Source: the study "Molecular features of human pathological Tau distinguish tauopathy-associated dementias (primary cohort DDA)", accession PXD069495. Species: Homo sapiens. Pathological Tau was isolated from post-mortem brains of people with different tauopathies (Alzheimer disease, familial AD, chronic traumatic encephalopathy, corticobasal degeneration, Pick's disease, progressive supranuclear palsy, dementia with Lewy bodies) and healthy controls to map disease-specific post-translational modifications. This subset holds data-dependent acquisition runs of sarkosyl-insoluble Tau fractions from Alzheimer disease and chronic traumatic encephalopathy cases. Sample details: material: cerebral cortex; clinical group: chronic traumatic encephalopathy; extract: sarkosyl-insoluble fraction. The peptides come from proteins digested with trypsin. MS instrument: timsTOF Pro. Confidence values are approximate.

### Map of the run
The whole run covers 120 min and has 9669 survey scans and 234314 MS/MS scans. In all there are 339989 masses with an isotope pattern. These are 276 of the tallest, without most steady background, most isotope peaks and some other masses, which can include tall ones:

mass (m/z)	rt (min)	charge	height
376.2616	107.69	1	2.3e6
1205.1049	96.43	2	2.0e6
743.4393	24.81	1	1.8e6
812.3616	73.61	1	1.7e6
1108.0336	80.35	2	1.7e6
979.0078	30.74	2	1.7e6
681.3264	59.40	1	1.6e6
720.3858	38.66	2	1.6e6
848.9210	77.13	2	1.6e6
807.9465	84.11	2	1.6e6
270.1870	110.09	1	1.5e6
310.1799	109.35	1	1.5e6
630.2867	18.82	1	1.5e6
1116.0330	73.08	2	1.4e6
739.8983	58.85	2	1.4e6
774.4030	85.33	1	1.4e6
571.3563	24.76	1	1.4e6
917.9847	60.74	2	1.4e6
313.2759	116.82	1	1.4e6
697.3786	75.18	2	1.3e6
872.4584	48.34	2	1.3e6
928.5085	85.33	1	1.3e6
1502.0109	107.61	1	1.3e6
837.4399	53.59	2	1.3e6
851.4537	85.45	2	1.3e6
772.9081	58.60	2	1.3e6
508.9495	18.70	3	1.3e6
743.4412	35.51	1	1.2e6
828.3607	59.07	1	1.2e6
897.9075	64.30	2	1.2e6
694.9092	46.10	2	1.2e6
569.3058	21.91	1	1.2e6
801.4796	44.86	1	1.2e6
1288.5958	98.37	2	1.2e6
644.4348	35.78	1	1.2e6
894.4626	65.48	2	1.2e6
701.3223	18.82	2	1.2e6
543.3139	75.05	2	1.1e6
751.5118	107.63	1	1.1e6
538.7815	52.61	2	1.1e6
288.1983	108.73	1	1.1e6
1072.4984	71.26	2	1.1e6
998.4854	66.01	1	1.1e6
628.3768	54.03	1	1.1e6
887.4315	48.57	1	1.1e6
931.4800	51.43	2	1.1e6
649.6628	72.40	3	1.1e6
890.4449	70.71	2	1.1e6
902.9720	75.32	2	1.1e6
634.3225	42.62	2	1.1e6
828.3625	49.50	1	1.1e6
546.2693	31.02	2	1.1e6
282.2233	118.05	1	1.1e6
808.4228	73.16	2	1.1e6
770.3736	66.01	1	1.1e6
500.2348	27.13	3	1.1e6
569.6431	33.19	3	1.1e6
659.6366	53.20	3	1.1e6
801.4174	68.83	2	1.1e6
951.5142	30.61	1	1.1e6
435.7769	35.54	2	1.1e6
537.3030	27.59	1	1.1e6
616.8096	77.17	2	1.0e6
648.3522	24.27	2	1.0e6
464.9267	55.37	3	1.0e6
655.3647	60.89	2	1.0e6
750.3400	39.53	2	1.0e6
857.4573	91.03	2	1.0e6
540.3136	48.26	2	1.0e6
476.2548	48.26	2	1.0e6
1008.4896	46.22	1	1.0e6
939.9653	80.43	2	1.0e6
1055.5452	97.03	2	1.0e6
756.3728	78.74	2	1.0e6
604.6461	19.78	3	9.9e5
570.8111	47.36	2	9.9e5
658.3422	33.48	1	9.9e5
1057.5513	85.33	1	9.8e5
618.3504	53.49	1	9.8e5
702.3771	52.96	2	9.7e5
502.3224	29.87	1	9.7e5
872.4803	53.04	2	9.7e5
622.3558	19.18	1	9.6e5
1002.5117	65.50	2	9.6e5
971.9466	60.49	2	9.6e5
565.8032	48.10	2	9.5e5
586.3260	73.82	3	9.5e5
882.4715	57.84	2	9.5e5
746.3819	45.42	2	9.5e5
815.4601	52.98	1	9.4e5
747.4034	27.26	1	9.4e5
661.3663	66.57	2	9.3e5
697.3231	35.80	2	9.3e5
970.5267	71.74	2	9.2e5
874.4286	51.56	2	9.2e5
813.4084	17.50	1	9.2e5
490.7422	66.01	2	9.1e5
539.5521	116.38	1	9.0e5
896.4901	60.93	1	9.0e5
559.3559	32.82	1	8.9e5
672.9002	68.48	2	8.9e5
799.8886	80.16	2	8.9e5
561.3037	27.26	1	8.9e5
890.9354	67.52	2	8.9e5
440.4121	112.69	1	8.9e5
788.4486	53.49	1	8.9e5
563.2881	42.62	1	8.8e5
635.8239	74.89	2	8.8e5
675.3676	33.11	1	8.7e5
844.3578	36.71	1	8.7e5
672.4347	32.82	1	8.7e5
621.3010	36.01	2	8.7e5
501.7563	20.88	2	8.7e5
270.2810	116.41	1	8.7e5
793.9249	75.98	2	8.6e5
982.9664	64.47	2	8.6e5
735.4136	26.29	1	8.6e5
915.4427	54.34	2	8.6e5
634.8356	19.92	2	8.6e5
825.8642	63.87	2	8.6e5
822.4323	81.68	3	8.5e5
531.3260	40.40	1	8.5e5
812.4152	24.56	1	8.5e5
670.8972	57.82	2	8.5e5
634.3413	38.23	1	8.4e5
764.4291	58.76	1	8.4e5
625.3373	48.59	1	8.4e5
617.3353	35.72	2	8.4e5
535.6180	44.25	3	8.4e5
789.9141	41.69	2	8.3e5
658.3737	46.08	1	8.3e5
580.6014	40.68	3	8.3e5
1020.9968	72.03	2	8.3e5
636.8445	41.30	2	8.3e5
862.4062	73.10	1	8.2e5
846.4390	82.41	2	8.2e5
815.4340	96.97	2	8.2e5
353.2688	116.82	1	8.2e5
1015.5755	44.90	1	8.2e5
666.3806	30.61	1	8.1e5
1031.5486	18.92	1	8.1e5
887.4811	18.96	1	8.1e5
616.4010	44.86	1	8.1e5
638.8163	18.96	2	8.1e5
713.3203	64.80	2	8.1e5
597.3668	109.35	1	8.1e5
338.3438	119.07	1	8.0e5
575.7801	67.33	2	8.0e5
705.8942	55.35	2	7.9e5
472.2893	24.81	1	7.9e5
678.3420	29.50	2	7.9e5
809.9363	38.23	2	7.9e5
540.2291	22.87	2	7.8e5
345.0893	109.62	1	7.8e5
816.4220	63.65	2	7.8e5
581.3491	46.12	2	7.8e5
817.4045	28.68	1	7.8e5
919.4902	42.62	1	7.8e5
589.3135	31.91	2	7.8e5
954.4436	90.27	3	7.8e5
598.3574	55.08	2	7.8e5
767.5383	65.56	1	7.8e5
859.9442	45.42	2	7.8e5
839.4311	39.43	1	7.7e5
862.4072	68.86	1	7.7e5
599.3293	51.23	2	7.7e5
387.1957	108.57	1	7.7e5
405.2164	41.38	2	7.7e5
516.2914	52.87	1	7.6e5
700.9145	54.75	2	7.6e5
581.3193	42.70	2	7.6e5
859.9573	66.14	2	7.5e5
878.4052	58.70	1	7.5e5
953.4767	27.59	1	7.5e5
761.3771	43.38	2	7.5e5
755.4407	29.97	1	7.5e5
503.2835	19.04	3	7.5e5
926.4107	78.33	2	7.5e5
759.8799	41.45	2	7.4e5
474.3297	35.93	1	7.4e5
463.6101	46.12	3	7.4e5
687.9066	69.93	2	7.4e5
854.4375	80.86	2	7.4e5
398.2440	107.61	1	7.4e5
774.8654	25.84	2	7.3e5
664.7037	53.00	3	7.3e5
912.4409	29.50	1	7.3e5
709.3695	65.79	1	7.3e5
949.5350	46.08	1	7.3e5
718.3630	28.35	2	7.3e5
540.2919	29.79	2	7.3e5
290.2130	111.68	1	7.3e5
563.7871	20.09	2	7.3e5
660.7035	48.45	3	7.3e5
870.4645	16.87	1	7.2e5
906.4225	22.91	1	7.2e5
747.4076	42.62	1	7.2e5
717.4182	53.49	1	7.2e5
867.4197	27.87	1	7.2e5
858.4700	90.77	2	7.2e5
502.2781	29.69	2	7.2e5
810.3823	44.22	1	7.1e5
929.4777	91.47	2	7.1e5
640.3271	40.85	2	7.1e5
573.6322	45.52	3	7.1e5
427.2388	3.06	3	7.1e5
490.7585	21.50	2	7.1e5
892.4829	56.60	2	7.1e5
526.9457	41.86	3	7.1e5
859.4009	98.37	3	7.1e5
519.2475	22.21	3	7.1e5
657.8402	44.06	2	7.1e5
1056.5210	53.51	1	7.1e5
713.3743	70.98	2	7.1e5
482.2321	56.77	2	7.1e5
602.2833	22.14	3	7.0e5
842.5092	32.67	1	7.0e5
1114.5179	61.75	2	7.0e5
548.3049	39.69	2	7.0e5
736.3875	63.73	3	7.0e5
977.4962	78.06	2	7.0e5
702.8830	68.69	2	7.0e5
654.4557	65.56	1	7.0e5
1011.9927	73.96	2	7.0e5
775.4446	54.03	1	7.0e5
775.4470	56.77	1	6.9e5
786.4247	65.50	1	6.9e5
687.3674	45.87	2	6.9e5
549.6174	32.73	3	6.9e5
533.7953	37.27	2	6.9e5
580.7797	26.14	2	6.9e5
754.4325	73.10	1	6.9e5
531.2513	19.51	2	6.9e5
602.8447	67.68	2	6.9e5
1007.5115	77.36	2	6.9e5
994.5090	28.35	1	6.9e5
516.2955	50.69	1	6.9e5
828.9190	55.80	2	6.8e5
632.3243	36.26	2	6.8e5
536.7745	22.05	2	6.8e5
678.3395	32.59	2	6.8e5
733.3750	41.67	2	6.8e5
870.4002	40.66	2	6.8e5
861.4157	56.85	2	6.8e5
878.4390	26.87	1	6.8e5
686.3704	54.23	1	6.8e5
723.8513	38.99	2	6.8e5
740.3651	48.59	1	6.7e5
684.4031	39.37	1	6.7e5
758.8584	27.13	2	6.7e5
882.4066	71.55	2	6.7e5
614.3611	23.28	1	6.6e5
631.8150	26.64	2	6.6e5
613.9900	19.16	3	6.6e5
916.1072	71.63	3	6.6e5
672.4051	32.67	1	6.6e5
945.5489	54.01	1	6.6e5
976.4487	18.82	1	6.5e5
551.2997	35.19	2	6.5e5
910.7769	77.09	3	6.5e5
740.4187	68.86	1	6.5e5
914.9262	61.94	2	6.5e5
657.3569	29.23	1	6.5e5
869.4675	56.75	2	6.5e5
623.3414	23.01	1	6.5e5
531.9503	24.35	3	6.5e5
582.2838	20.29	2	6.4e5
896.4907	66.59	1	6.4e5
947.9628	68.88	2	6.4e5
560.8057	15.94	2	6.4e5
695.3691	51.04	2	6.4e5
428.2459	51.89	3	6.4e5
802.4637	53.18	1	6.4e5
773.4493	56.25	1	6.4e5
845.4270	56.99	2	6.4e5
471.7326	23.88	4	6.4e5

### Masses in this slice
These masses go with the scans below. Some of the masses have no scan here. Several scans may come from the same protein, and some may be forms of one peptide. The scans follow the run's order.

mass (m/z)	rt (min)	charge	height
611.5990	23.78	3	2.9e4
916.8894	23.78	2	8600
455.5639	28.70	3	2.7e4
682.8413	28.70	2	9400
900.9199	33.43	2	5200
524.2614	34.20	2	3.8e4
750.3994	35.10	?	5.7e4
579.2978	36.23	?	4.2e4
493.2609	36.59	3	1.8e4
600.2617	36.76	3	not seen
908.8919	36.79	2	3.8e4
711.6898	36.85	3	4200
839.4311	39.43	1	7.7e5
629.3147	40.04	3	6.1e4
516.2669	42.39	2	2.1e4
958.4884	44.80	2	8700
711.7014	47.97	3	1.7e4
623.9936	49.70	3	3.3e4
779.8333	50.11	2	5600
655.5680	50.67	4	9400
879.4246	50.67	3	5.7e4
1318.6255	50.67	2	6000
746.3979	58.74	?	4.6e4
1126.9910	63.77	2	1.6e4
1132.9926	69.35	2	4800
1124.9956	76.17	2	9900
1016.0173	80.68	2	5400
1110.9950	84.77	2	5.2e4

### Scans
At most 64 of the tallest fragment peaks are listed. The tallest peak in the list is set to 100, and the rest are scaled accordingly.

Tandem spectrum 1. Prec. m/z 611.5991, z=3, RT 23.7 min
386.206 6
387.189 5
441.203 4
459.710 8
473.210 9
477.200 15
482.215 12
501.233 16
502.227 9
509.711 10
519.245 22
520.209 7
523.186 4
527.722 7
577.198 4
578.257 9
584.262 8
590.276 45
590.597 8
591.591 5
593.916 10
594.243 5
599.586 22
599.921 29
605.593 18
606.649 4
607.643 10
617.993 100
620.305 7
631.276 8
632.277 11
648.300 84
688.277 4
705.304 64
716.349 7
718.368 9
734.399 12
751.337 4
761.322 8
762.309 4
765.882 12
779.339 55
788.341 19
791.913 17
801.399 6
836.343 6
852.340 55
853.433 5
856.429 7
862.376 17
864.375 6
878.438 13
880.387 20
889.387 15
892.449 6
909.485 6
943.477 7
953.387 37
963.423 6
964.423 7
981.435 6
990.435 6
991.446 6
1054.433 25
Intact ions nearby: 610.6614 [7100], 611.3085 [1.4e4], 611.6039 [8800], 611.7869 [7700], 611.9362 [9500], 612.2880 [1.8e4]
Candidates, best first: {"KQEDFMTTM[+15.9949]DANEEK": 0.99}
From: Spectrin beta chain, non-erythrocytic 1 (SPTBN1, Q01082)
Annotation: 386.206 -> b3, 387.189 -> y3-H2O, 477.200 -> y8^2, 482.215 -> b8-H2O^2, 501.233 -> b4, 519.245 -> y4, 523.186 -> int(EDFM), 527.722 -> y9^2, 590.276 -> y5, 605.593 -> p-H2O^3, 620.305 -> a5, 631.276 -> b5-NH3, 648.300 -> b5, 688.277 -> y6-NH3, 705.304 -> y6, 761.322 -> b6-H2O, 762.309 -> b6-NH3, 779.339 -> b6, 788.341 -> y7-CH4SO, 852.340 -> y7, 862.376 -> b7-H2O, 880.387 -> b7, 889.387 -> y8-CH4SO, 953.387 -> y8, 963.423 -> b8-H2O, 981.435 -> b8, 990.435 -> y9-CH4SO, 991.446 -> y9-CH4SO M+1, 1054.433 -> y9

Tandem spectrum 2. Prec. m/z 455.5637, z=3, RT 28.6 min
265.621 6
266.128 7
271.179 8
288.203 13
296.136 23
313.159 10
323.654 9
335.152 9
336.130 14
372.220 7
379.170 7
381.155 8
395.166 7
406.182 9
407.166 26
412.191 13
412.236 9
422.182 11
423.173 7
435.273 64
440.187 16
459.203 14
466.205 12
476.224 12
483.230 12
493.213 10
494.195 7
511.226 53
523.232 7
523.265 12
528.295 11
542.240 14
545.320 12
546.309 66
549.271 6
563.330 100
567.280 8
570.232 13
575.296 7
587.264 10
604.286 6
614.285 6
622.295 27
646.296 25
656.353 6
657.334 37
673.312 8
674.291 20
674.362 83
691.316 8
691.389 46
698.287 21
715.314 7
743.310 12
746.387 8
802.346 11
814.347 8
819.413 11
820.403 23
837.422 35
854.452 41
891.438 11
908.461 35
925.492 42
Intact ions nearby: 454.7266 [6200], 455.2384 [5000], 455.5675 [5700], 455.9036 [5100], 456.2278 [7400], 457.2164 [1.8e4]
Candidates, best first: {"SQSHAYQQFLR": 0.99}
From: Spectrin beta chain, non-erythrocytic 1 (SPTBN1, Q01082)
Annotation: 271.179 -> y2-NH3, 288.203 -> y2, 296.136 -> int(SHA), 412.191 -> a4, 422.182 -> b4-H2O, 435.273 -> y3, 440.187 -> b4, 459.203 -> int(SHAY), 483.230 -> a5, 493.213 -> b5-H2O, 494.195 -> b5-NH3, 511.226 -> b5, 523.265 -> y8-NH3^2, 545.320 -> y4-H2O, 546.309 -> y4-NH3, 563.330 -> y4, 575.296 -> y9^2, 587.264 -> b10-NH3^2, 646.296 -> a6, 674.291 -> b6, 674.362 -> y5-NH3, 691.389 -> y5, 802.346 -> b7, 837.422 -> y6-NH3, 854.452 -> y6, 908.461 -> y7-NH3, 925.492 -> y7

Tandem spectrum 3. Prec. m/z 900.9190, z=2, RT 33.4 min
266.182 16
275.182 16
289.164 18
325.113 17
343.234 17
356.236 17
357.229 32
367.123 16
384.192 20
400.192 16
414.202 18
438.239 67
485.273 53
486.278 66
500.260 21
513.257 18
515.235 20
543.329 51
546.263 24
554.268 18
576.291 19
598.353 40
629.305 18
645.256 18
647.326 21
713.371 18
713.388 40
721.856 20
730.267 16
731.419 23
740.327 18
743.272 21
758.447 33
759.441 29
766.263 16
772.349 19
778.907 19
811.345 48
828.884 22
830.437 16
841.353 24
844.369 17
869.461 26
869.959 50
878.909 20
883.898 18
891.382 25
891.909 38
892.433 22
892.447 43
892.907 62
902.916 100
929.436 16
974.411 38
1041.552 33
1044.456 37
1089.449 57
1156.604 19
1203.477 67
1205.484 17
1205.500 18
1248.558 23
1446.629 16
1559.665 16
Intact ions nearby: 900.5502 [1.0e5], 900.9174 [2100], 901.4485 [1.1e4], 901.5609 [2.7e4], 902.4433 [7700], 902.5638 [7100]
Candidates, best first: {"IKNEIDNYEEDYQK": 0.99}
From: Spectrin beta chain, non-erythrocytic 1 (SPTBN1, Q01082)
Annotation: 356.236 -> b3, 438.239 -> y3, 485.273 -> b4, 598.353 -> b5, 713.388 -> b6, 811.345 -> y6, 844.369 -> y13^2, 891.909 -> p-H2O^2, 974.411 -> y7, 1203.477 -> y9, 1248.558 -> b10, 1559.665 -> y12

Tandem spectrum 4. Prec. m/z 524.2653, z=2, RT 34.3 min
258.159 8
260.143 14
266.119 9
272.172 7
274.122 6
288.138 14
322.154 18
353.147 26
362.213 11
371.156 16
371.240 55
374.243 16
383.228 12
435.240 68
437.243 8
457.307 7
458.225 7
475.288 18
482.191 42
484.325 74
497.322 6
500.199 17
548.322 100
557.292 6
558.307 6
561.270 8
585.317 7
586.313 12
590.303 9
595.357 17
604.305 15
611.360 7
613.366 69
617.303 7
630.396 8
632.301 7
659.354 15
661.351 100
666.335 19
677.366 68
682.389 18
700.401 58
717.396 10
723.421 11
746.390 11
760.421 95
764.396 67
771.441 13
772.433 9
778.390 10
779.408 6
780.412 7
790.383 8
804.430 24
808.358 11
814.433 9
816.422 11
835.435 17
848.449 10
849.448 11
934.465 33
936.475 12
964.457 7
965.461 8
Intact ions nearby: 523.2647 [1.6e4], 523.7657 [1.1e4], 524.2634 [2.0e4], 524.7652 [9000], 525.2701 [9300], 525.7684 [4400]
Candidates, best first: {"[-18.0106]-ETASELLM[+15.9949]R": 0.90}
From: Spectrin beta chain, non-erythrocytic 1 (SPTBN1, Q01082)
Annotation: 322.154 -> y2, 353.147 -> b4-H2O, 371.156 -> b4, 371.240 -> y3-CH4SO, 435.240 -> y3, 482.191 -> b5-H2O, 484.325 -> y4-CH4SO, 500.199 -> b5, 548.322 -> y4, 613.366 -> y5-CH4SO, 659.354 -> y5-H2O, 677.366 -> y5, 700.401 -> y6-CH4SO, 746.390 -> y6-H2O, 764.396 -> y6, 771.441 -> y7-CH4SO, 835.435 -> y7, 936.475 -> y8

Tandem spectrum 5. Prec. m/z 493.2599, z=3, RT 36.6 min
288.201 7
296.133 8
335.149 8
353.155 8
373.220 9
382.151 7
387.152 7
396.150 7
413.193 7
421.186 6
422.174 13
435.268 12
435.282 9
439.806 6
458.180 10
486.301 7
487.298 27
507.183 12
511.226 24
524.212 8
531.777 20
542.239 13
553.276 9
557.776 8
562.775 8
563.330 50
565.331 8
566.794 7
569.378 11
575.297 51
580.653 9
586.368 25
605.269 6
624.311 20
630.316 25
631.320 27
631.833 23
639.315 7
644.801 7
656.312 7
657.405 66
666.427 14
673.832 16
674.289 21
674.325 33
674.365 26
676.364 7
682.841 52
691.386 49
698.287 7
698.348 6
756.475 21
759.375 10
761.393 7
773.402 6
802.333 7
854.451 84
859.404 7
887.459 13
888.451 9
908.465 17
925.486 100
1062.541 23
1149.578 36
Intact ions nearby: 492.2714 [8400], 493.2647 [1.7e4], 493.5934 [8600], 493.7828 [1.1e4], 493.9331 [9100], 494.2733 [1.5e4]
Against scan 2, the neutral mass is about 113.09 Da heavier. Shared peaks include scan 2's y2, y3, y4, y5, y6, y7 and y9^2. Moved by the same mass: that scan's b4 to 553.276 (b5 here), b5 to 624.311 (b6 here).
Candidates, best first: {"LSQSHAYQQFLR": 0.99}
From: Spectrin beta chain, non-erythrocytic 1 (SPTBN1, Q01082)
Annotation: 288.201 -> y2, 296.133 -> int(SHA), 353.155 -> int(QSH), 435.268 -> y3, 531.777 -> y8^2, 553.276 -> b5, 563.330 -> y4, 575.297 -> y9^2, 624.311 -> b6, 630.316 -> y10-H2O^2, 639.315 -> y10^2, 673.832 -> y11-H2O^2, 674.325 -> y11-NH3^2, 674.365 -> y5-NH3, 682.841 -> y11^2, 691.386 -> y5, 854.451 -> y6, 908.465 -> y7-NH3, 925.486 -> y7, 1062.541 -> y8, 1149.578 -> y9

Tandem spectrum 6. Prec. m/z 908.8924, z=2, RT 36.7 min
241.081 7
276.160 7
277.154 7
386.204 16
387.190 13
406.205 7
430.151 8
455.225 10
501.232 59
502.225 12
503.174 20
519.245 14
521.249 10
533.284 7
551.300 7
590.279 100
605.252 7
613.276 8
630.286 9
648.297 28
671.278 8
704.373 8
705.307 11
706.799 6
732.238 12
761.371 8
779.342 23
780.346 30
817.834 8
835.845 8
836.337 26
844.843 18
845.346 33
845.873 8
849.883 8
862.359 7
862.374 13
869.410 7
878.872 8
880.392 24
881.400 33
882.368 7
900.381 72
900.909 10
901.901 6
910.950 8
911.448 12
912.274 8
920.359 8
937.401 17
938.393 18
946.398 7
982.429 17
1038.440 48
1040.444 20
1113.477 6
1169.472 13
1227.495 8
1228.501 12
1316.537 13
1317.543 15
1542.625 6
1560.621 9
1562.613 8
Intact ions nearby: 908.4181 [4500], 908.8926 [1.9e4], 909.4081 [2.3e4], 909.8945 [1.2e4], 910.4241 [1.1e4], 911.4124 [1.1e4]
Relative to scan 1, the neutral mass is about 16.01 Da lighter. The peaks in common include that scan's b3, b4, b5, b6, b7, y4, y5 and y6. Shifted by that mass: scan 1's y7 to 836.337, y8 to 937.401, y9 to 1038.440.
Candidates, best first: {"KQEDFMTTMDANEEK": 0.99}
From: Spectrin beta chain, non-erythrocytic 1 (SPTBN1, Q01082)
Annotation: 276.160 -> y2, 386.204 -> b3, 387.190 -> y3-H2O, 501.232 -> b4, 519.245 -> y4, 590.279 -> y5, 605.252 -> b10-H2O^2, 630.286 -> b5-H2O, 648.297 -> b5, 705.307 -> y6, 706.799 -> b12^2, 779.342 -> b6, 835.845 -> b14^2, 836.337 -> y7, 844.843 -> y14^2, 845.346 -> y14^2 M+1, 862.374 -> b7-H2O, 880.392 -> b7, 900.381 -> p-NH3^2, 920.359 -> y8-NH3, 937.401 -> y8, 1038.440 -> y9, 1169.472 -> y10, 1227.495 -> b10, 1228.501 -> b10 M+1, 1316.537 -> y11, 1317.543 -> y11 M+1, 1542.625 -> y13-H2O, 1560.621 -> y13

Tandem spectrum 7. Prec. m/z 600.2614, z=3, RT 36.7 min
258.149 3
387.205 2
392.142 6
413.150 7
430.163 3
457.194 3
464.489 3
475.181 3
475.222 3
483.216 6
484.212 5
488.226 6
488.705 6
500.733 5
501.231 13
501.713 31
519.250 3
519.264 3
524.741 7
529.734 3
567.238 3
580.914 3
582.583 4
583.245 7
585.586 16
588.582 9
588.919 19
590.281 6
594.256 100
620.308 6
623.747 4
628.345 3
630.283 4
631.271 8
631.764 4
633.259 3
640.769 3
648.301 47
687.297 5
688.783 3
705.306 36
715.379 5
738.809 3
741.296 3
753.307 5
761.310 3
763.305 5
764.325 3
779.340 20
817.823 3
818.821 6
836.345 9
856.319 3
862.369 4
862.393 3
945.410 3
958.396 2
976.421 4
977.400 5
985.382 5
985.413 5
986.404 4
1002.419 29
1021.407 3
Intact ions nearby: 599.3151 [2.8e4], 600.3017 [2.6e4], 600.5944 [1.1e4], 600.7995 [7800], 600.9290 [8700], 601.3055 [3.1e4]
Candidates, best first: {"KQEDFMT[-18.0106]TMDANEEK": 0.45, "KQEDFMTT[-18.0106]MDANEEK": 0.45}
The fragments leave the site open.
From: Spectrin beta chain, non-erythrocytic 1 (SPTBN1, Q01082)
Annotation for the leading candidate: 483.216 -> b4-H2O, 501.231 -> b4, 501.713 -> y9-H2O^2, 567.238 -> y10-H2O^2, 590.281 -> y5, 594.256 -> p-H2O^3, 620.308 -> a5, 630.283 -> b5-H2O, 631.271 -> b5-NH3, 631.764 -> b11-H2O^2, 640.769 -> b11^2, 648.301 -> b5, 687.297 -> y6-H2O, 688.783 -> b12-H2O^2, 705.306 -> y6, 753.307 -> b13-H2O^2, 779.340 -> b6, 817.823 -> b14-H2O^2, 836.345 -> y7, 945.410 -> b8-H2O, 1002.419 -> y9-H2O

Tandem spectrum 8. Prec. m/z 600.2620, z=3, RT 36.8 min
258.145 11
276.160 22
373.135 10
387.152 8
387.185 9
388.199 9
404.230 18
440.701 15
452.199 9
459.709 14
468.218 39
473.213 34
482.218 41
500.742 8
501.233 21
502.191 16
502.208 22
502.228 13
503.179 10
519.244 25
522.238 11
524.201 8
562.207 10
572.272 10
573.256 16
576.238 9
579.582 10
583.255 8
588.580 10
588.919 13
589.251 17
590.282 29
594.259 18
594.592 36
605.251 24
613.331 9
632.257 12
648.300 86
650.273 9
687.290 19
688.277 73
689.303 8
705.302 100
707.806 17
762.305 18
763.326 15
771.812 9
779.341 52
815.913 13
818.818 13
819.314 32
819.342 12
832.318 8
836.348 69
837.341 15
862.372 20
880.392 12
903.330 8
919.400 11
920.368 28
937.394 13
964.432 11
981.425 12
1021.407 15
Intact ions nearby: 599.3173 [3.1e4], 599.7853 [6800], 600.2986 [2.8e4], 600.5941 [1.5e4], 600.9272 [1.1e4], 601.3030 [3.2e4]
Against scan 6, the neutral mass is about 18.01 Da lighter. Recurring here: scan 6's b5, b6, b7, y2, y4, y5, y6 and y7. Shifted by that mass: scan 6's y8 to 919.400.
Candidates, best first: {"KQEDFMTT[-18.0106]MDANEEK": 0.65, "KQEDFMT[-18.0106]TMDANEEK": 0.25}
The fragments leave the site open.
From: Spectrin beta chain, non-erythrocytic 1 (SPTBN1, Q01082)
Annotation for the leading candidate: 258.145 -> y2-H2O, 276.160 -> y2, 373.135 -> int(QED), 387.185 -> y3-H2O, 440.701 -> b7^2, 473.213 -> b8-H2O^2, 482.218 -> b8^2, 501.233 -> b4, 502.208 -> y4-NH3, 519.244 -> y4, 572.272 -> y5-H2O, 573.256 -> y5-NH3, 576.238 -> y10^2, 590.282 -> y5, 594.259 -> p-H2O^3, 594.592 -> p-NH3^3, 605.251 -> b10^2, 632.257 -> b11-NH3^2, 648.300 -> b5, 687.290 -> y6-H2O, 688.277 -> y6-NH3, 705.302 -> y6, 762.305 -> b13^2, 771.812 -> y13^2, 779.341 -> b6, 819.314 -> y7-NH3, 836.348 -> y7, 862.372 -> b7-H2O, 880.392 -> b7, 919.400 -> y8

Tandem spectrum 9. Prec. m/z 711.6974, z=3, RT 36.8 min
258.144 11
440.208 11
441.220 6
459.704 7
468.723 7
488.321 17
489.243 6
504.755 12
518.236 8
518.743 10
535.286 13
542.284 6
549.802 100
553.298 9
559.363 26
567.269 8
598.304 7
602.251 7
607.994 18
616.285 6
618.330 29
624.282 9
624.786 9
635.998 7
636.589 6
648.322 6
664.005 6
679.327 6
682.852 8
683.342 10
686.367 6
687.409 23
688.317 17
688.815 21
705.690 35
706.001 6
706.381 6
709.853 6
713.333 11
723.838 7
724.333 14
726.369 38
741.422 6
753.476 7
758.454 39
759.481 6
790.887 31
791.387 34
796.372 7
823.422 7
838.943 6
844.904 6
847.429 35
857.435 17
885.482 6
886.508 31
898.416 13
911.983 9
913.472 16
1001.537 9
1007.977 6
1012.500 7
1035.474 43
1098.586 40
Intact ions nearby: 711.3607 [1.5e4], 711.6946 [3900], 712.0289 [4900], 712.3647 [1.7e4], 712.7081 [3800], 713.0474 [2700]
Candidates, best first: {"[-18.0106]-EAEKLESEHPDQAQAILSR": 0.65}
From: Spectrin beta chain, non-erythrocytic 1 (SPTBN1, Q01082), if the peptide is right
Annotation: 258.144 -> int(EK), 440.208 -> b4, 488.321 -> y4, 518.236 -> b9^2, 535.286 -> b5-H2O, 549.802 -> y10^2, 553.298 -> b5, 559.363 -> y5, 618.330 -> y11^2, 624.282 -> b11^2, 624.786 -> b11^2 M+1, 682.852 -> y12^2, 687.409 -> y6, 688.317 -> b12^2, 688.815 -> b12^2 M+1, 705.690 -> p-H2O^3, 723.838 -> b13^2, 726.369 -> y13^2, 741.422 -> y7-NH3, 758.454 -> y7, 790.887 -> y14^2, 791.387 -> y14^2 M+1, 847.429 -> y15^2, 886.508 -> y8, 898.416 -> b8, 1001.537 -> y9, 1035.474 -> b9, 1098.586 -> y10

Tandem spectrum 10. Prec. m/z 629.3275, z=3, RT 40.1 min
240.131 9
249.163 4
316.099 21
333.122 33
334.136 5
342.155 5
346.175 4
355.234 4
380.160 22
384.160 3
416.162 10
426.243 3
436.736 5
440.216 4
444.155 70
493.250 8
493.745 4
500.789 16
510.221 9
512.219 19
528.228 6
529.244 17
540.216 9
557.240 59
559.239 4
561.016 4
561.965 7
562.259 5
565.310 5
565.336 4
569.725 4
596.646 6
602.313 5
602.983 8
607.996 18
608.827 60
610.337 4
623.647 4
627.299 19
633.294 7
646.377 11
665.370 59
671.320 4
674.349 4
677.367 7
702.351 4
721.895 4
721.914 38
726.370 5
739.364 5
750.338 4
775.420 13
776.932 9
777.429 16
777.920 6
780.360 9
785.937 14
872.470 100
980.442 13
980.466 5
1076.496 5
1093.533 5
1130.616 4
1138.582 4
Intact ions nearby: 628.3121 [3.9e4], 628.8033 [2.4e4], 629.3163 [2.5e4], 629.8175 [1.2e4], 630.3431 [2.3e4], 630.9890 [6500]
Candidates, best first: {"[-18.0106]-EGM[+15.9949]QLISEKPETEAVVK": 0.75}
From: Spectrin beta chain, non-erythrocytic 1 (SPTBN1, Q01082), if the peptide is right
Annotation: 316.099 -> b3, 333.122 -> int(GM[+15.9949]Q), 355.234 -> int(QLI), 380.160 -> b4-CH4SO, 416.162 -> a4, 436.736 -> y8^2, 444.155 -> b4, 500.789 -> y9^2, 528.228 -> int(PETEA), 529.244 -> a5, 540.216 -> b5-NH3, 557.240 -> b5, 565.310 -> y10^2, 607.996 -> p-CH4SO^3, 608.827 -> y11^2, 623.647 -> p-NH3^3, 627.299 -> int(PETEAV), 646.377 -> y6, 665.370 -> y12^2, 671.320 -> b12^2, 721.914 -> y13^2, 775.420 -> y7, 776.932 -> y14-H2O^2, 777.429 -> y14-NH3^2, 785.937 -> y14^2, 872.470 -> y8, 1093.533 -> b10-H2O

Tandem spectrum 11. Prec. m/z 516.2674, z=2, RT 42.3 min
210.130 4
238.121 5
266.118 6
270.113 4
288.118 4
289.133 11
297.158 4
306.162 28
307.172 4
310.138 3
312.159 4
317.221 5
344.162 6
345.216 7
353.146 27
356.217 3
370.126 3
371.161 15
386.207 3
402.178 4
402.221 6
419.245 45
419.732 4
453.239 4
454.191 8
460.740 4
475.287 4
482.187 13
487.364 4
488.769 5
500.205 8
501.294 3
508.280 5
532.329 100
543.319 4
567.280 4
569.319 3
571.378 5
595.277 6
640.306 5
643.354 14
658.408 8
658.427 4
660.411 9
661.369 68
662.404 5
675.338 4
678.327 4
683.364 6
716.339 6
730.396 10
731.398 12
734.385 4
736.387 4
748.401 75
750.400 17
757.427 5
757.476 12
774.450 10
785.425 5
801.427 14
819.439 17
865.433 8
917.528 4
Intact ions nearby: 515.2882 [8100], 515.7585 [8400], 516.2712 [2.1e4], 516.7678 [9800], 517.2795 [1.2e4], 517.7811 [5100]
Relative to scan 4, the neutral mass is about 16.00 Da lighter. Shared peaks include scan 4's b4 and b5. Moved by the same mass: that scan's y2 to 306.162, y3 to 419.245, y4 to 532.329, y5 to 661.369, y6 to 748.401.
Candidates, best first: {"[-18.0106]-ETASELLMR": 0.90}
From: Spectrin beta chain, non-erythrocytic 1 (SPTBN1, Q01082)
Annotation: 266.118 -> b3-H2O, 288.118 -> int(ASE), 289.133 -> y2-NH3, 306.162 -> y2, 353.146 -> b4-H2O, 356.217 -> int(ELL), 371.161 -> b4, 402.221 -> y3-NH3, 419.245 -> y3, 460.740 -> y8^2, 482.187 -> b5-H2O, 500.205 -> b5, 532.329 -> y4, 595.277 -> b6-H2O, 643.354 -> y5-H2O, 661.369 -> y5, 730.396 -> y6-H2O, 748.401 -> y6, 801.427 -> y7-H2O, 819.439 -> y7

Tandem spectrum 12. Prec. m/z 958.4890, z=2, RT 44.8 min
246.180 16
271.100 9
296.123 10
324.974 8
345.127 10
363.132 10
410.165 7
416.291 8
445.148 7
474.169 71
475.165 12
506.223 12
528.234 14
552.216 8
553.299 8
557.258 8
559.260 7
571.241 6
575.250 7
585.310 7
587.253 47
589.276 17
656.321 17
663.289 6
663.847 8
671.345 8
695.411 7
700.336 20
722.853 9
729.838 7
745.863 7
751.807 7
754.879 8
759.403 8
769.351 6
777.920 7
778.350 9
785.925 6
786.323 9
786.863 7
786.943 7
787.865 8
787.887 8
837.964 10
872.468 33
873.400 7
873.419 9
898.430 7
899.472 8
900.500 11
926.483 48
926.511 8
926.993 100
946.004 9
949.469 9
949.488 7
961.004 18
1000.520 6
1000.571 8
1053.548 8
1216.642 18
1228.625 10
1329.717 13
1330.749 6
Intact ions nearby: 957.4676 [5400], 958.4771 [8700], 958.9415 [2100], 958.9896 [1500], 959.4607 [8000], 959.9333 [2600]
Candidates, best first: {"[+27.9949]-EGMQLISEKPETEAVVK": 0.90}
From: Spectrin beta chain, non-erythrocytic 1 (SPTBN1, Q01082)
Annotation: 246.180 -> y2, 416.291 -> y4, 474.169 -> b4, 528.234 -> int(PETEA), 587.253 -> b5, 700.336 -> b6, 769.351 -> b7-H2O, 785.925 -> y14^2, 872.468 -> y8, 949.488 -> p-H2O^2, 1000.571 -> y9, 1216.642 -> y11, 1329.717 -> y12

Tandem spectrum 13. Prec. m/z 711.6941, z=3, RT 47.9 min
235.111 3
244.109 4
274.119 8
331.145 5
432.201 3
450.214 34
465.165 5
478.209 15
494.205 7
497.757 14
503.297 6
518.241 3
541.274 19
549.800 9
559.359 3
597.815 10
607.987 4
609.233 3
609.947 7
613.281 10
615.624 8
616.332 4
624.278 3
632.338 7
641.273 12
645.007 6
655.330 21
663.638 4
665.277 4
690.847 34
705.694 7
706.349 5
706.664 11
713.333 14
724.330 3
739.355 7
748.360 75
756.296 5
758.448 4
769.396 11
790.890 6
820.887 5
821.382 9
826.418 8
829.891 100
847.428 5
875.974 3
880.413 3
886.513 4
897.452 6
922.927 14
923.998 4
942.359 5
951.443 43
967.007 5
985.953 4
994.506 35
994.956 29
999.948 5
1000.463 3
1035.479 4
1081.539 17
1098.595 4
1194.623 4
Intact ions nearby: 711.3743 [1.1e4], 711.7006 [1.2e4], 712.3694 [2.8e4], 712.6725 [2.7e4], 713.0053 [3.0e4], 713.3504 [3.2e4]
Candidates, best first: {"EAE[-18.0106]KLESEHPDQAQAILSR": 0.25, "E[-18.0106]AEKLESEHPDQAQAILSR": 0.10}
The fragments leave the site open.
From: Spectrin beta chain, non-erythrocytic 1 (SPTBN1, Q01082), if the peptide is right
Annotation for the leading candidate: 518.241 -> b9^2, 549.800 -> y10^2, 559.359 -> y5, 607.987 -> y16^3, 624.278 -> b11^2, 705.694 -> p-H2O^3, 758.448 -> y7, 790.890 -> y14^2, 847.428 -> y15^2, 880.413 -> b8-H2O, 886.513 -> y8, 967.007 -> y17^2, 1035.479 -> b9, 1098.595 -> y10

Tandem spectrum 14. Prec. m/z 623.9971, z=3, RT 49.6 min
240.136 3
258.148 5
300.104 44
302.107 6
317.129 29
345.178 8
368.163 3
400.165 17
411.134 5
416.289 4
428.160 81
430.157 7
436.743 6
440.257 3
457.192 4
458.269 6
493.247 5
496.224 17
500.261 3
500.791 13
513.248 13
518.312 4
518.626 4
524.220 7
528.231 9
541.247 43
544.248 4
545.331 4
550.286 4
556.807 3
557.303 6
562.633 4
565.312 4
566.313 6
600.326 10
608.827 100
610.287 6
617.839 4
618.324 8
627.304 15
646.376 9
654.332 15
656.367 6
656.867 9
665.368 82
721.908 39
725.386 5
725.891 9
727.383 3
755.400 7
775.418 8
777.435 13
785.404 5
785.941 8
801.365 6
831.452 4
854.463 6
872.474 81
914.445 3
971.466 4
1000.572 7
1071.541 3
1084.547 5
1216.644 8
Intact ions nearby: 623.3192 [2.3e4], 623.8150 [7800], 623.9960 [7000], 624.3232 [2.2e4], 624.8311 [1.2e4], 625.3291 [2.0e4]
Against scan 12, the neutral mass is about 45.99 Da lighter. Shared peaks include scan 12's y4, y8, y9, y11 and y14^2. Moved by the same mass: that scan's b5 to 541.247, b6 to 654.332.
Candidates, best first: {"[-18.0106]-EGMQLISEKPETEAVVK": 0.75}
From: Spectrin beta chain, non-erythrocytic 1 (SPTBN1, Q01082), if the peptide is right
Annotation: 240.136 -> int(EK-H2O), 258.148 -> int(EK), 300.104 -> b3, 317.129 -> int(GMQ), 345.178 -> int(SEK), 400.165 -> a4, 411.134 -> b4-NH3, 416.289 -> y4, 428.160 -> b4, 436.743 -> y8^2, 457.192 -> int(PETE), 500.791 -> y9^2, 513.248 -> a5, 524.220 -> b5-NH3, 528.231 -> int(PETEA), 541.247 -> b5, 545.331 -> y5, 565.312 -> y10^2, 608.827 -> y11^2, 618.324 -> p-NH3^3, 627.304 -> int(PETEAV), 646.376 -> y6, 654.332 -> b6, 656.367 -> y12-H2O^2, 656.867 -> y12-H2O^2 M+1, 665.368 -> y12^2, 721.908 -> y13^2, 775.418 -> y7, 777.435 -> y14-NH3^2, 785.941 -> y14^2, 854.463 -> y8-H2O, 872.474 -> y8, 1000.572 -> y9, 1216.644 -> y11

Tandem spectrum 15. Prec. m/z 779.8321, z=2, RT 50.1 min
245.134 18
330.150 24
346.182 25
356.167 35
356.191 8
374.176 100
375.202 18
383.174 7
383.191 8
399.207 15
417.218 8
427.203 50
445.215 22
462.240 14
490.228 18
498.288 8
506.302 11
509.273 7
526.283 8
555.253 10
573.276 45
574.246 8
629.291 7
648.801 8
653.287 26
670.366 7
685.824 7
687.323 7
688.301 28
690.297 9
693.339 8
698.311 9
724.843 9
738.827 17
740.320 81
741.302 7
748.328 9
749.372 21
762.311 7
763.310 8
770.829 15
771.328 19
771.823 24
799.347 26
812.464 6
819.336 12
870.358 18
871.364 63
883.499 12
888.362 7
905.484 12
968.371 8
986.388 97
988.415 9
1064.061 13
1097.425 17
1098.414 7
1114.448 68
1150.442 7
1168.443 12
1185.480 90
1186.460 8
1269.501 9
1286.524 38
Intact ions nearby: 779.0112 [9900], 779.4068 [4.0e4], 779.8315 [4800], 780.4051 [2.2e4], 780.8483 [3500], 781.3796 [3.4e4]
Candidates, best first: {"[+27.9949]-MLTAQDMSYDEAR": 0.90}
From: Spectrin beta chain, non-erythrocytic 1 (SPTBN1, Q01082)
Annotation: 245.134 -> a2, 346.182 -> a3, 356.167 -> b3-H2O, 374.176 -> b3, 375.202 -> y3, 417.218 -> a4, 427.203 -> b4-H2O, 445.215 -> b4, 490.228 -> y4, 555.253 -> b5-H2O, 573.276 -> b5, 653.287 -> y5, 688.301 -> b6, 740.320 -> y6, 770.829 -> p-H2O^2, 771.328 -> p-NH3^2, 771.823 -> p-NH3^2 M+1, 819.336 -> b7, 871.364 -> y7, 888.362 -> b8-H2O, 968.371 -> y8-H2O, 986.388 -> y8, 1097.425 -> y9-NH3, 1114.448 -> y9, 1168.443 -> y10-NH3, 1185.480 -> y10, 1269.501 -> y11-NH3, 1286.524 -> y11

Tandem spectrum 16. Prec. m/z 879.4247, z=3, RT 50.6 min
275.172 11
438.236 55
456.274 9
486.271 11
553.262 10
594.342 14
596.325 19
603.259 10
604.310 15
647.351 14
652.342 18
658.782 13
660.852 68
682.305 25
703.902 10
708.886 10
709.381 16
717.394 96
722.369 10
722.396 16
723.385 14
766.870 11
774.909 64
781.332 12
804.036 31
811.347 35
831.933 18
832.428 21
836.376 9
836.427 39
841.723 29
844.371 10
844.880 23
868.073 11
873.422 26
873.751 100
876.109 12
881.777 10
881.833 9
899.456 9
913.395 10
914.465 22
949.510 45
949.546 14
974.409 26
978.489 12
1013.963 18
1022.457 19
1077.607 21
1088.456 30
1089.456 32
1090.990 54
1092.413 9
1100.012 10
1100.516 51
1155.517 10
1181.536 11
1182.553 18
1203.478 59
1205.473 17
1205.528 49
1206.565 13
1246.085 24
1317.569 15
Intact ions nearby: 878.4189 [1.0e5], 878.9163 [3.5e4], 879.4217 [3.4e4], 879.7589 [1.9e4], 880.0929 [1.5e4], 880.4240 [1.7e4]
Compared with scan 3, the neutral mass is about 835.43 Da heavier. The peaks in common include scan 3's y3, y6, y7, y9 and y13^2.
Candidates, best first: {"LLTQHENIKNEIDNYEEDYQK": 0.99}
From: Spectrin beta chain, non-erythrocytic 1 (SPTBN1, Q01082)
Annotation: 275.172 -> y2, 438.236 -> y3, 456.274 -> b4, 553.262 -> y4, 596.325 -> b10^2, 652.342 -> b11-NH3^2, 658.782 -> y10^2, 660.852 -> b11^2, 682.305 -> y5, 708.886 -> b12-NH3^2, 709.381 -> b12-NH3^2 M+1, 717.394 -> b12^2, 722.396 -> b6, 774.909 -> b13^2, 804.036 -> y19^3, 811.347 -> y6, 831.933 -> b14^2, 832.428 -> b14^2 M+1, 836.427 -> b7, 841.723 -> y20^3, 844.371 -> y13^2, 873.422 -> p-H2O^3, 873.751 -> p-NH3^3, 949.510 -> b8, 974.409 -> y7, 1013.963 -> y16-NH3^2, 1022.457 -> y16^2, 1077.607 -> b9, 1088.456 -> y8, 1089.456 -> y8 M+1, 1090.990 -> y17^2, 1100.012 -> b18^2, 1181.536 -> b19^2, 1203.478 -> y9, 1205.528 -> y19^2

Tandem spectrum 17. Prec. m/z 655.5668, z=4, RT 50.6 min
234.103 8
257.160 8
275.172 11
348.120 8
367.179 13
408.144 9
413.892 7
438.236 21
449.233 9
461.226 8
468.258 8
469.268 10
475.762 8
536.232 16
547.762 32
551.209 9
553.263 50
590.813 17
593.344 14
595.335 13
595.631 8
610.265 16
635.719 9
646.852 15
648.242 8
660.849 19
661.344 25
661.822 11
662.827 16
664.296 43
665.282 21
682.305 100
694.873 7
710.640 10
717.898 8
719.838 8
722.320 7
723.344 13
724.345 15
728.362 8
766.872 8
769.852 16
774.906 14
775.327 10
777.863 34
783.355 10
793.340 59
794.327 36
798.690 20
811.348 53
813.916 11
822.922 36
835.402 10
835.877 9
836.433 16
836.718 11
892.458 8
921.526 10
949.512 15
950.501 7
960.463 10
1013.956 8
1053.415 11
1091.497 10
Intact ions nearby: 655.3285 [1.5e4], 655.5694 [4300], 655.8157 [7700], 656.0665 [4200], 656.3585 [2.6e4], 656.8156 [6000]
Compared with scan 16, this peptide measures about 17.01 Da lighter. Shared peaks include scan 16's b8, b11^2, b13^2, y2, y3, y4, y5 and y6. Moved by the same mass, divided by the ion's charge: that scan's b18^2 to 1091.497, y16^2 to 1013.956.
Candidates, best first: {"LLTQHENIKNEIDN[-17.0265]YEEDYQK": 0.75}
From: Spectrin beta chain, non-erythrocytic 1 (SPTBN1, Q01082), if the peptide is right
Annotation: 257.160 -> y2-H2O, 275.172 -> y2, 408.144 -> int(EDY), 438.236 -> y3, 536.232 -> y4-NH3, 553.263 -> y4, 593.344 -> b5, 660.849 -> b11^2, 664.296 -> y5-H2O, 665.282 -> y5-NH3, 682.305 -> y5, 774.906 -> b13^2, 793.340 -> y6-H2O, 794.327 -> y6-NH3, 811.348 -> y6, 836.433 -> b7, 949.512 -> b8, 960.463 -> b16-H2O^2, 1013.956 -> y16^2, 1053.415 -> y8-H2O, 1091.497 -> b18^2

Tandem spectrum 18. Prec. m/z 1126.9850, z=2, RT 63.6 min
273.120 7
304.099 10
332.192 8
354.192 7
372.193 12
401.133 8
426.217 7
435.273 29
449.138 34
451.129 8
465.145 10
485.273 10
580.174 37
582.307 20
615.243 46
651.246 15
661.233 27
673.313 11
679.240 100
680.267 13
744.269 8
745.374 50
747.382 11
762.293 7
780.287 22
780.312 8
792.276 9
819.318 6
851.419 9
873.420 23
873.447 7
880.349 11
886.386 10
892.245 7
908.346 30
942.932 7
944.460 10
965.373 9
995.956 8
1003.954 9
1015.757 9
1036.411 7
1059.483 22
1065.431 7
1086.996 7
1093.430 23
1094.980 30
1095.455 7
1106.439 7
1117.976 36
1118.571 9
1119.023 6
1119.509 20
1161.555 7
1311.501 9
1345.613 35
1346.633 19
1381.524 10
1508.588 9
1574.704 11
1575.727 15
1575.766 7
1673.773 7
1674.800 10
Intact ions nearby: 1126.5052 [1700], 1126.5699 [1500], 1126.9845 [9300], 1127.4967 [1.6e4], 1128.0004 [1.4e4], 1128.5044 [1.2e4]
Candidates, best first: {"DM[+15.9949]GEMVTQGQTDAQYM[+15.9949]FLR": 0.65, "DMGEM[+15.9949]VTQGQTDAQYM[+15.9949]FLR": 0.30}
The fragments leave the site open.
From: Spectrin beta chain, non-erythrocytic 1 (SPTBN1, Q01082)
Annotation for the leading candidate: 435.273 -> y3, 449.138 -> b4, 465.145 -> int(M[+15.9949]GEM), 580.174 -> b5, 582.307 -> y4, 615.243 -> b6-CH4SO, 651.246 -> a6, 661.233 -> b6-H2O, 673.313 -> y11^2, 679.240 -> b6, 745.374 -> y5, 762.293 -> b7-H2O, 780.287 -> b7, 873.420 -> y6, 880.349 -> a8, 908.346 -> b8, 944.460 -> y7, 965.373 -> b9, 995.956 -> y17^2, 1059.483 -> y8, 1065.431 -> a10, 1093.430 -> b10, 1094.980 -> p-CH4SO^2, 1117.976 -> p-H2O^2, 1345.613 -> y11, 1508.588 -> b14, 1574.704 -> y13, 1673.773 -> y14

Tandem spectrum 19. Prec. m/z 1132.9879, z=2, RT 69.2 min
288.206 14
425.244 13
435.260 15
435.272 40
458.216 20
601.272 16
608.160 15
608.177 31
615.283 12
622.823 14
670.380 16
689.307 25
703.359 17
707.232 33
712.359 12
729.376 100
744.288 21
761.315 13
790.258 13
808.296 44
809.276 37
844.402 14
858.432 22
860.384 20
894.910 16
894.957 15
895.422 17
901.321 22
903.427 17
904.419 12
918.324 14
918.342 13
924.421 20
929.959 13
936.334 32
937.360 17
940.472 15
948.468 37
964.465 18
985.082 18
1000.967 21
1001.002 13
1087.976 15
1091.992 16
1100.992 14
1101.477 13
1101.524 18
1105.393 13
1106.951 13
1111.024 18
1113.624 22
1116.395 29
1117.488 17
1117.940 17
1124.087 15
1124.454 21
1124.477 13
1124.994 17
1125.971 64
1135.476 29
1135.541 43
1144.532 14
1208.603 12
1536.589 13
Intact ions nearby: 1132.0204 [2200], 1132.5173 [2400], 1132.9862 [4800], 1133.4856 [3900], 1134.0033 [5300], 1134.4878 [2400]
Candidates, best first: {"[+27.9949]-DMGEM[+15.9949]VTQGQTDAQYMFLR": 0.60, "[+27.9949]-DM[+15.9949]GEMVTQGQTDAQYMFLR": 0.30}
The fragments leave the site open.
From: Spectrin beta chain, non-erythrocytic 1 (SPTBN1, Q01082)
Annotation for the leading candidate: 288.206 -> y2, 435.272 -> y3, 608.177 -> b5, 707.232 -> b6, 712.359 -> y5-NH3, 729.376 -> y5, 744.288 -> b7-CH4SO, 808.296 -> b7, 918.342 -> b8-H2O, 936.334 -> b8, 1100.992 -> p-CH4SO^2, 1124.477 -> p-NH3^2, 1144.532 -> y9, 1536.589 -> b14

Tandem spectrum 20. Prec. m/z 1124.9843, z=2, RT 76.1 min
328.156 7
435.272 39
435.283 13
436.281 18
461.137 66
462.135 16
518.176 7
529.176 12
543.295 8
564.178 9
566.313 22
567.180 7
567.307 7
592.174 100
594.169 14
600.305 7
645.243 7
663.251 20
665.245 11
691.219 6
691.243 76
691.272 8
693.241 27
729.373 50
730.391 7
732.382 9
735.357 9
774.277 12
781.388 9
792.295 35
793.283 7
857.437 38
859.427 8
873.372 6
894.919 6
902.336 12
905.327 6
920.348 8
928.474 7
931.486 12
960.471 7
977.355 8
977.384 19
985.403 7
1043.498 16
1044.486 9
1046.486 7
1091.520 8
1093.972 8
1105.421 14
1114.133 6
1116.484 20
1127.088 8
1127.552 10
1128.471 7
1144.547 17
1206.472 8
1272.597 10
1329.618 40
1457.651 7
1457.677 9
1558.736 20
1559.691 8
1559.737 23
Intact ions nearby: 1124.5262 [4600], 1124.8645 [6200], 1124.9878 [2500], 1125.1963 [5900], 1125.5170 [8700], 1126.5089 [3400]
Candidates, best first: {"[+27.9949]-DMGEMVTQGQTDAQYMFLR": 0.90}
From: Spectrin beta chain, non-erythrocytic 1 (SPTBN1, Q01082)
Annotation: 435.272 -> y3, 461.137 -> b4, 564.178 -> a5, 566.313 -> y4, 592.174 -> b5, 663.251 -> a6, 691.243 -> b6, 729.373 -> y5, 774.277 -> b7-H2O, 792.295 -> b7, 857.437 -> y6, 894.919 -> y15^2, 902.336 -> b8-H2O, 920.348 -> b8, 928.474 -> y7, 977.384 -> b9, 1043.498 -> y8, 1044.486 -> y18-H2O^2, 1105.421 -> b10, 1116.484 -> p-NH3^2, 1144.547 -> y9, 1206.472 -> b11, 1272.597 -> y10, 1329.618 -> y11, 1457.677 -> y12, 1558.736 -> y13, 1559.737 -> y13 M+1

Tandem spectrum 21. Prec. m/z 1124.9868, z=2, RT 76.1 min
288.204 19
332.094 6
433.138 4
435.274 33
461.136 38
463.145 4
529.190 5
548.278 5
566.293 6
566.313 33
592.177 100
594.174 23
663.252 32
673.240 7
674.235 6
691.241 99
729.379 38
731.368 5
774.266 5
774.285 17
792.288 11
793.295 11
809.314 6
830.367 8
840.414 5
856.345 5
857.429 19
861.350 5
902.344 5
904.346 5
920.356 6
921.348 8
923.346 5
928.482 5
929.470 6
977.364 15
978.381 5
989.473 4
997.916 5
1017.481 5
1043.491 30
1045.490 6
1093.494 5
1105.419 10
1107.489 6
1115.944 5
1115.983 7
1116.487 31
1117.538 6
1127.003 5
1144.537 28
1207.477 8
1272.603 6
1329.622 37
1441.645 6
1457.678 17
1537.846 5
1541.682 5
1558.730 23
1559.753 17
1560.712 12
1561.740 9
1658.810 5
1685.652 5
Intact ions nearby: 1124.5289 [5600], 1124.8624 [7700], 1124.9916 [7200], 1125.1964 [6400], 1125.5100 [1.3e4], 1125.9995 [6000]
The same precursor as scan 20 and at about the same time. Recurring here: scan 20's y6, y7, y8, y9, y10, y11, y12 and y13.
Candidates, best first: {"[+27.9949]-DMGEMVTQGQTDAQYMFLR": 0.90}
From: Spectrin beta chain, non-erythrocytic 1 (SPTBN1, Q01082)
Annotation: 288.204 -> y2, 332.094 -> b3, 433.138 -> a4, 435.274 -> y3, 461.136 -> b4, 566.313 -> y4, 592.177 -> b5, 673.240 -> b6-H2O, 691.241 -> b6, 729.379 -> y5, 774.285 -> b7-H2O, 792.288 -> b7, 840.414 -> y6-NH3, 857.429 -> y6, 902.344 -> b8-H2O, 920.356 -> b8, 928.482 -> y7, 977.364 -> b9, 1043.491 -> y8, 1105.419 -> b10, 1115.983 -> p-H2O^2, 1116.487 -> p-NH3^2, 1144.537 -> y9, 1272.603 -> y10, 1329.622 -> y11, 1457.678 -> y12, 1541.682 -> y13-NH3, 1558.730 -> y13

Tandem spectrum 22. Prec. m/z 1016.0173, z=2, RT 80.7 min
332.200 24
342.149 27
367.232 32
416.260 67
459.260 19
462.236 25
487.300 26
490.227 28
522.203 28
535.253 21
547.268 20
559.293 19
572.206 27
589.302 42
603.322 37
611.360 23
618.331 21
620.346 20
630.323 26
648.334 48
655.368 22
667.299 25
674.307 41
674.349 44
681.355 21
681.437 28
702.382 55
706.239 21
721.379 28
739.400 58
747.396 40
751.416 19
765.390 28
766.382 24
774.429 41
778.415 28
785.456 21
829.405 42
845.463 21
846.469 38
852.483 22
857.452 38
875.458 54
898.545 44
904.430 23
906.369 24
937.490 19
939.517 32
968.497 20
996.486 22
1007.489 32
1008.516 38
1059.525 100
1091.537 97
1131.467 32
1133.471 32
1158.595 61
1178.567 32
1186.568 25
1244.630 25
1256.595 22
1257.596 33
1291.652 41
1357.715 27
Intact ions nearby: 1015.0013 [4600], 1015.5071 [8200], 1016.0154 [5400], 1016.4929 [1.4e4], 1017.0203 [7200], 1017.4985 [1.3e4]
Candidates, best first: {"IESTQDLGNDLAGVMALQR": 0.85}
From: Spectrin beta chain, non-erythrocytic 1 (SPTBN1, Q01082)
Annotation: 416.260 -> y3, 487.300 -> y4, 618.331 -> y5, 674.307 -> b6, 774.429 -> y7, 845.463 -> y8, 1007.489 -> p-NH3^2, 1186.568 -> b11, 1244.630 -> y12, 1257.596 -> b12, 1357.715 -> y13

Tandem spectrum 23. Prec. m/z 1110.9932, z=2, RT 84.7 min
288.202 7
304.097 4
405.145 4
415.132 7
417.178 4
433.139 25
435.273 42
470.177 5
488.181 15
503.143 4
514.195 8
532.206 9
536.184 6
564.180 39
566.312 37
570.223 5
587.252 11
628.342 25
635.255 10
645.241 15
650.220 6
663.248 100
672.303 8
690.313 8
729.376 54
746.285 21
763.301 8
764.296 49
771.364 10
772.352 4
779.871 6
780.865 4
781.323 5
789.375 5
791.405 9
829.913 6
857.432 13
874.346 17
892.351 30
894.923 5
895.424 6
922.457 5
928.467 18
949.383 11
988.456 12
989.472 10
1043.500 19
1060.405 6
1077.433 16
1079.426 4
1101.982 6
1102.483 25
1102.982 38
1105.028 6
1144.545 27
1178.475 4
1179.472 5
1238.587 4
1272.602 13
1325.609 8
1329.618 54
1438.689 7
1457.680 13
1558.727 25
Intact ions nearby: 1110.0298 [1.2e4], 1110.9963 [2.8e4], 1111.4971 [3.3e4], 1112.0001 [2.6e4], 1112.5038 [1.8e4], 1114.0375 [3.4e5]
Against scan 20, the neutral mass is about 27.98 Da lighter. Recurring here: scan 20's y7, y8, y9, y10, y11, y12, y13 and y15^2. Moved by the same mass: scan 20's b5 to 564.180, b6 to 663.248, b7 to 764.296, b8 to 892.351, b9 to 949.383.
Candidates, best first: {"DMGEMVTQGQTDAQYMFLR": 0.99}
From: Spectrin beta chain, non-erythrocytic 1 (SPTBN1, Q01082)
Annotation: 288.202 -> y2, 304.097 -> b3, 405.145 -> a4, 415.132 -> b4-H2O, 417.178 -> int(GEMV), 433.139 -> b4, 435.273 -> y3, 536.184 -> a5, 564.180 -> b5, 566.312 -> y4, 635.255 -> a6, 645.241 -> b6-H2O, 663.248 -> b6, 729.376 -> y5, 746.285 -> b7-H2O, 764.296 -> b7, 771.364 -> y13-NH3^2, 779.871 -> y13^2, 857.432 -> y6, 874.346 -> b8-H2O, 892.351 -> b8, 894.923 -> y15^2, 895.424 -> y15^2 M+1, 928.467 -> y7, 949.383 -> b9, 1043.500 -> y8, 1060.405 -> b10-NH3, 1077.433 -> b10, 1101.982 -> p-H2O^2, 1102.483 -> p-NH3^2, 1102.982 -> p-NH3^2 M+1, 1144.545 -> y9, 1178.475 -> b11, 1179.472 -> b11 M+1, 1272.602 -> y10, 1329.618 -> y11, 1457.680 -> y12, 1558.727 -> y13

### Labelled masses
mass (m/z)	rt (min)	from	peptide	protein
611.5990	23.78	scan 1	KQEDFMTTM[+15.9949]DANEEK	SPTBN1
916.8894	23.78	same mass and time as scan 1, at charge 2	KQEDFMTTM[+15.9949]DANEEK	SPTBN1
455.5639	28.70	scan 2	SQSHAYQQFLR	SPTBN1
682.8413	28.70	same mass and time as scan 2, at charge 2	SQSHAYQQFLR	SPTBN1
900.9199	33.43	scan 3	IKNEIDNYEEDYQK	SPTBN1
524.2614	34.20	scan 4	[-18.0106]-ETASELLM[+15.9949]R	SPTBN1
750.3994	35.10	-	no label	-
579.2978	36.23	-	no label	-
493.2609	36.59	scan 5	LSQSHAYQQFLR	SPTBN1
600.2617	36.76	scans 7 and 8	KQEDFMTT[-18.0106]MDANEEK (site uncertain)	SPTBN1
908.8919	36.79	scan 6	KQEDFMTTMDANEEK	SPTBN1
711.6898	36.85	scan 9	[-18.0106]-EAEKLESEHPDQAQAILSR (uncertain)	SPTBN1, if the peptide is right
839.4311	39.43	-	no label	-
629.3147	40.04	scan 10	[-18.0106]-EGM[+15.9949]QLISEKPETEAVVK (uncertain)	SPTBN1, if the peptide is right
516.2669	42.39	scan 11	[-18.0106]-ETASELLMR	SPTBN1
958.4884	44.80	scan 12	[+27.9949]-EGMQLISEKPETEAVVK	SPTBN1
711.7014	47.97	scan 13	EAE[-18.0106]KLESEHPDQAQAILSR (only a guess)	SPTBN1, if the peptide is right
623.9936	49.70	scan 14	[-18.0106]-EGMQLISEKPETEAVVK (uncertain)	SPTBN1, if the peptide is right
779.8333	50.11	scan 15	[+27.9949]-MLTAQDMSYDEAR	SPTBN1
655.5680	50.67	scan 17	LLTQHENIKNEIDN[-17.0265]YEEDYQK (uncertain)	SPTBN1, if the peptide is right
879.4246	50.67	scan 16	LLTQHENIKNEIDNYEEDYQK	SPTBN1
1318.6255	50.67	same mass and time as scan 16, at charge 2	LLTQHENIKNEIDNYEEDYQK	SPTBN1
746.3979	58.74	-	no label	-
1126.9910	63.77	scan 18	DM[+15.9949]GEMVTQGQTDAQYM[+15.9949]FLR (site uncertain)	SPTBN1
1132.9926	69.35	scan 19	[+27.9949]-DMGEM[+15.9949]VTQGQTDAQYMFLR (site uncertain)	SPTBN1
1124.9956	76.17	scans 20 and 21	[+27.9949]-DMGEMVTQGQTDAQYMFLR	SPTBN1
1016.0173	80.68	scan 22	IESTQDLGNDLAGVMALQR	SPTBN1
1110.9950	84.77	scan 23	DMGEMVTQGQTDAQYMFLR	SPTBN1

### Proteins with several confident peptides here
- Scans 1, 2, 3, 4, 5, 6, 7, 8, 11, 12, 15, 16, 18, 19, 20, 21, 22 and 23: 10 peptides of Spectrin beta chain, non-erythrocytic 1 (SPTBN1, Q01082). These scans cover residues 978-996, 1100-1120, 1123-1141, 1165-1176, 1210-1224, 1262-1270, 1295-1307 and 1336-1352 of its 2364 residues. Scans 9, 10, 13, 14 and 17 may belong here too.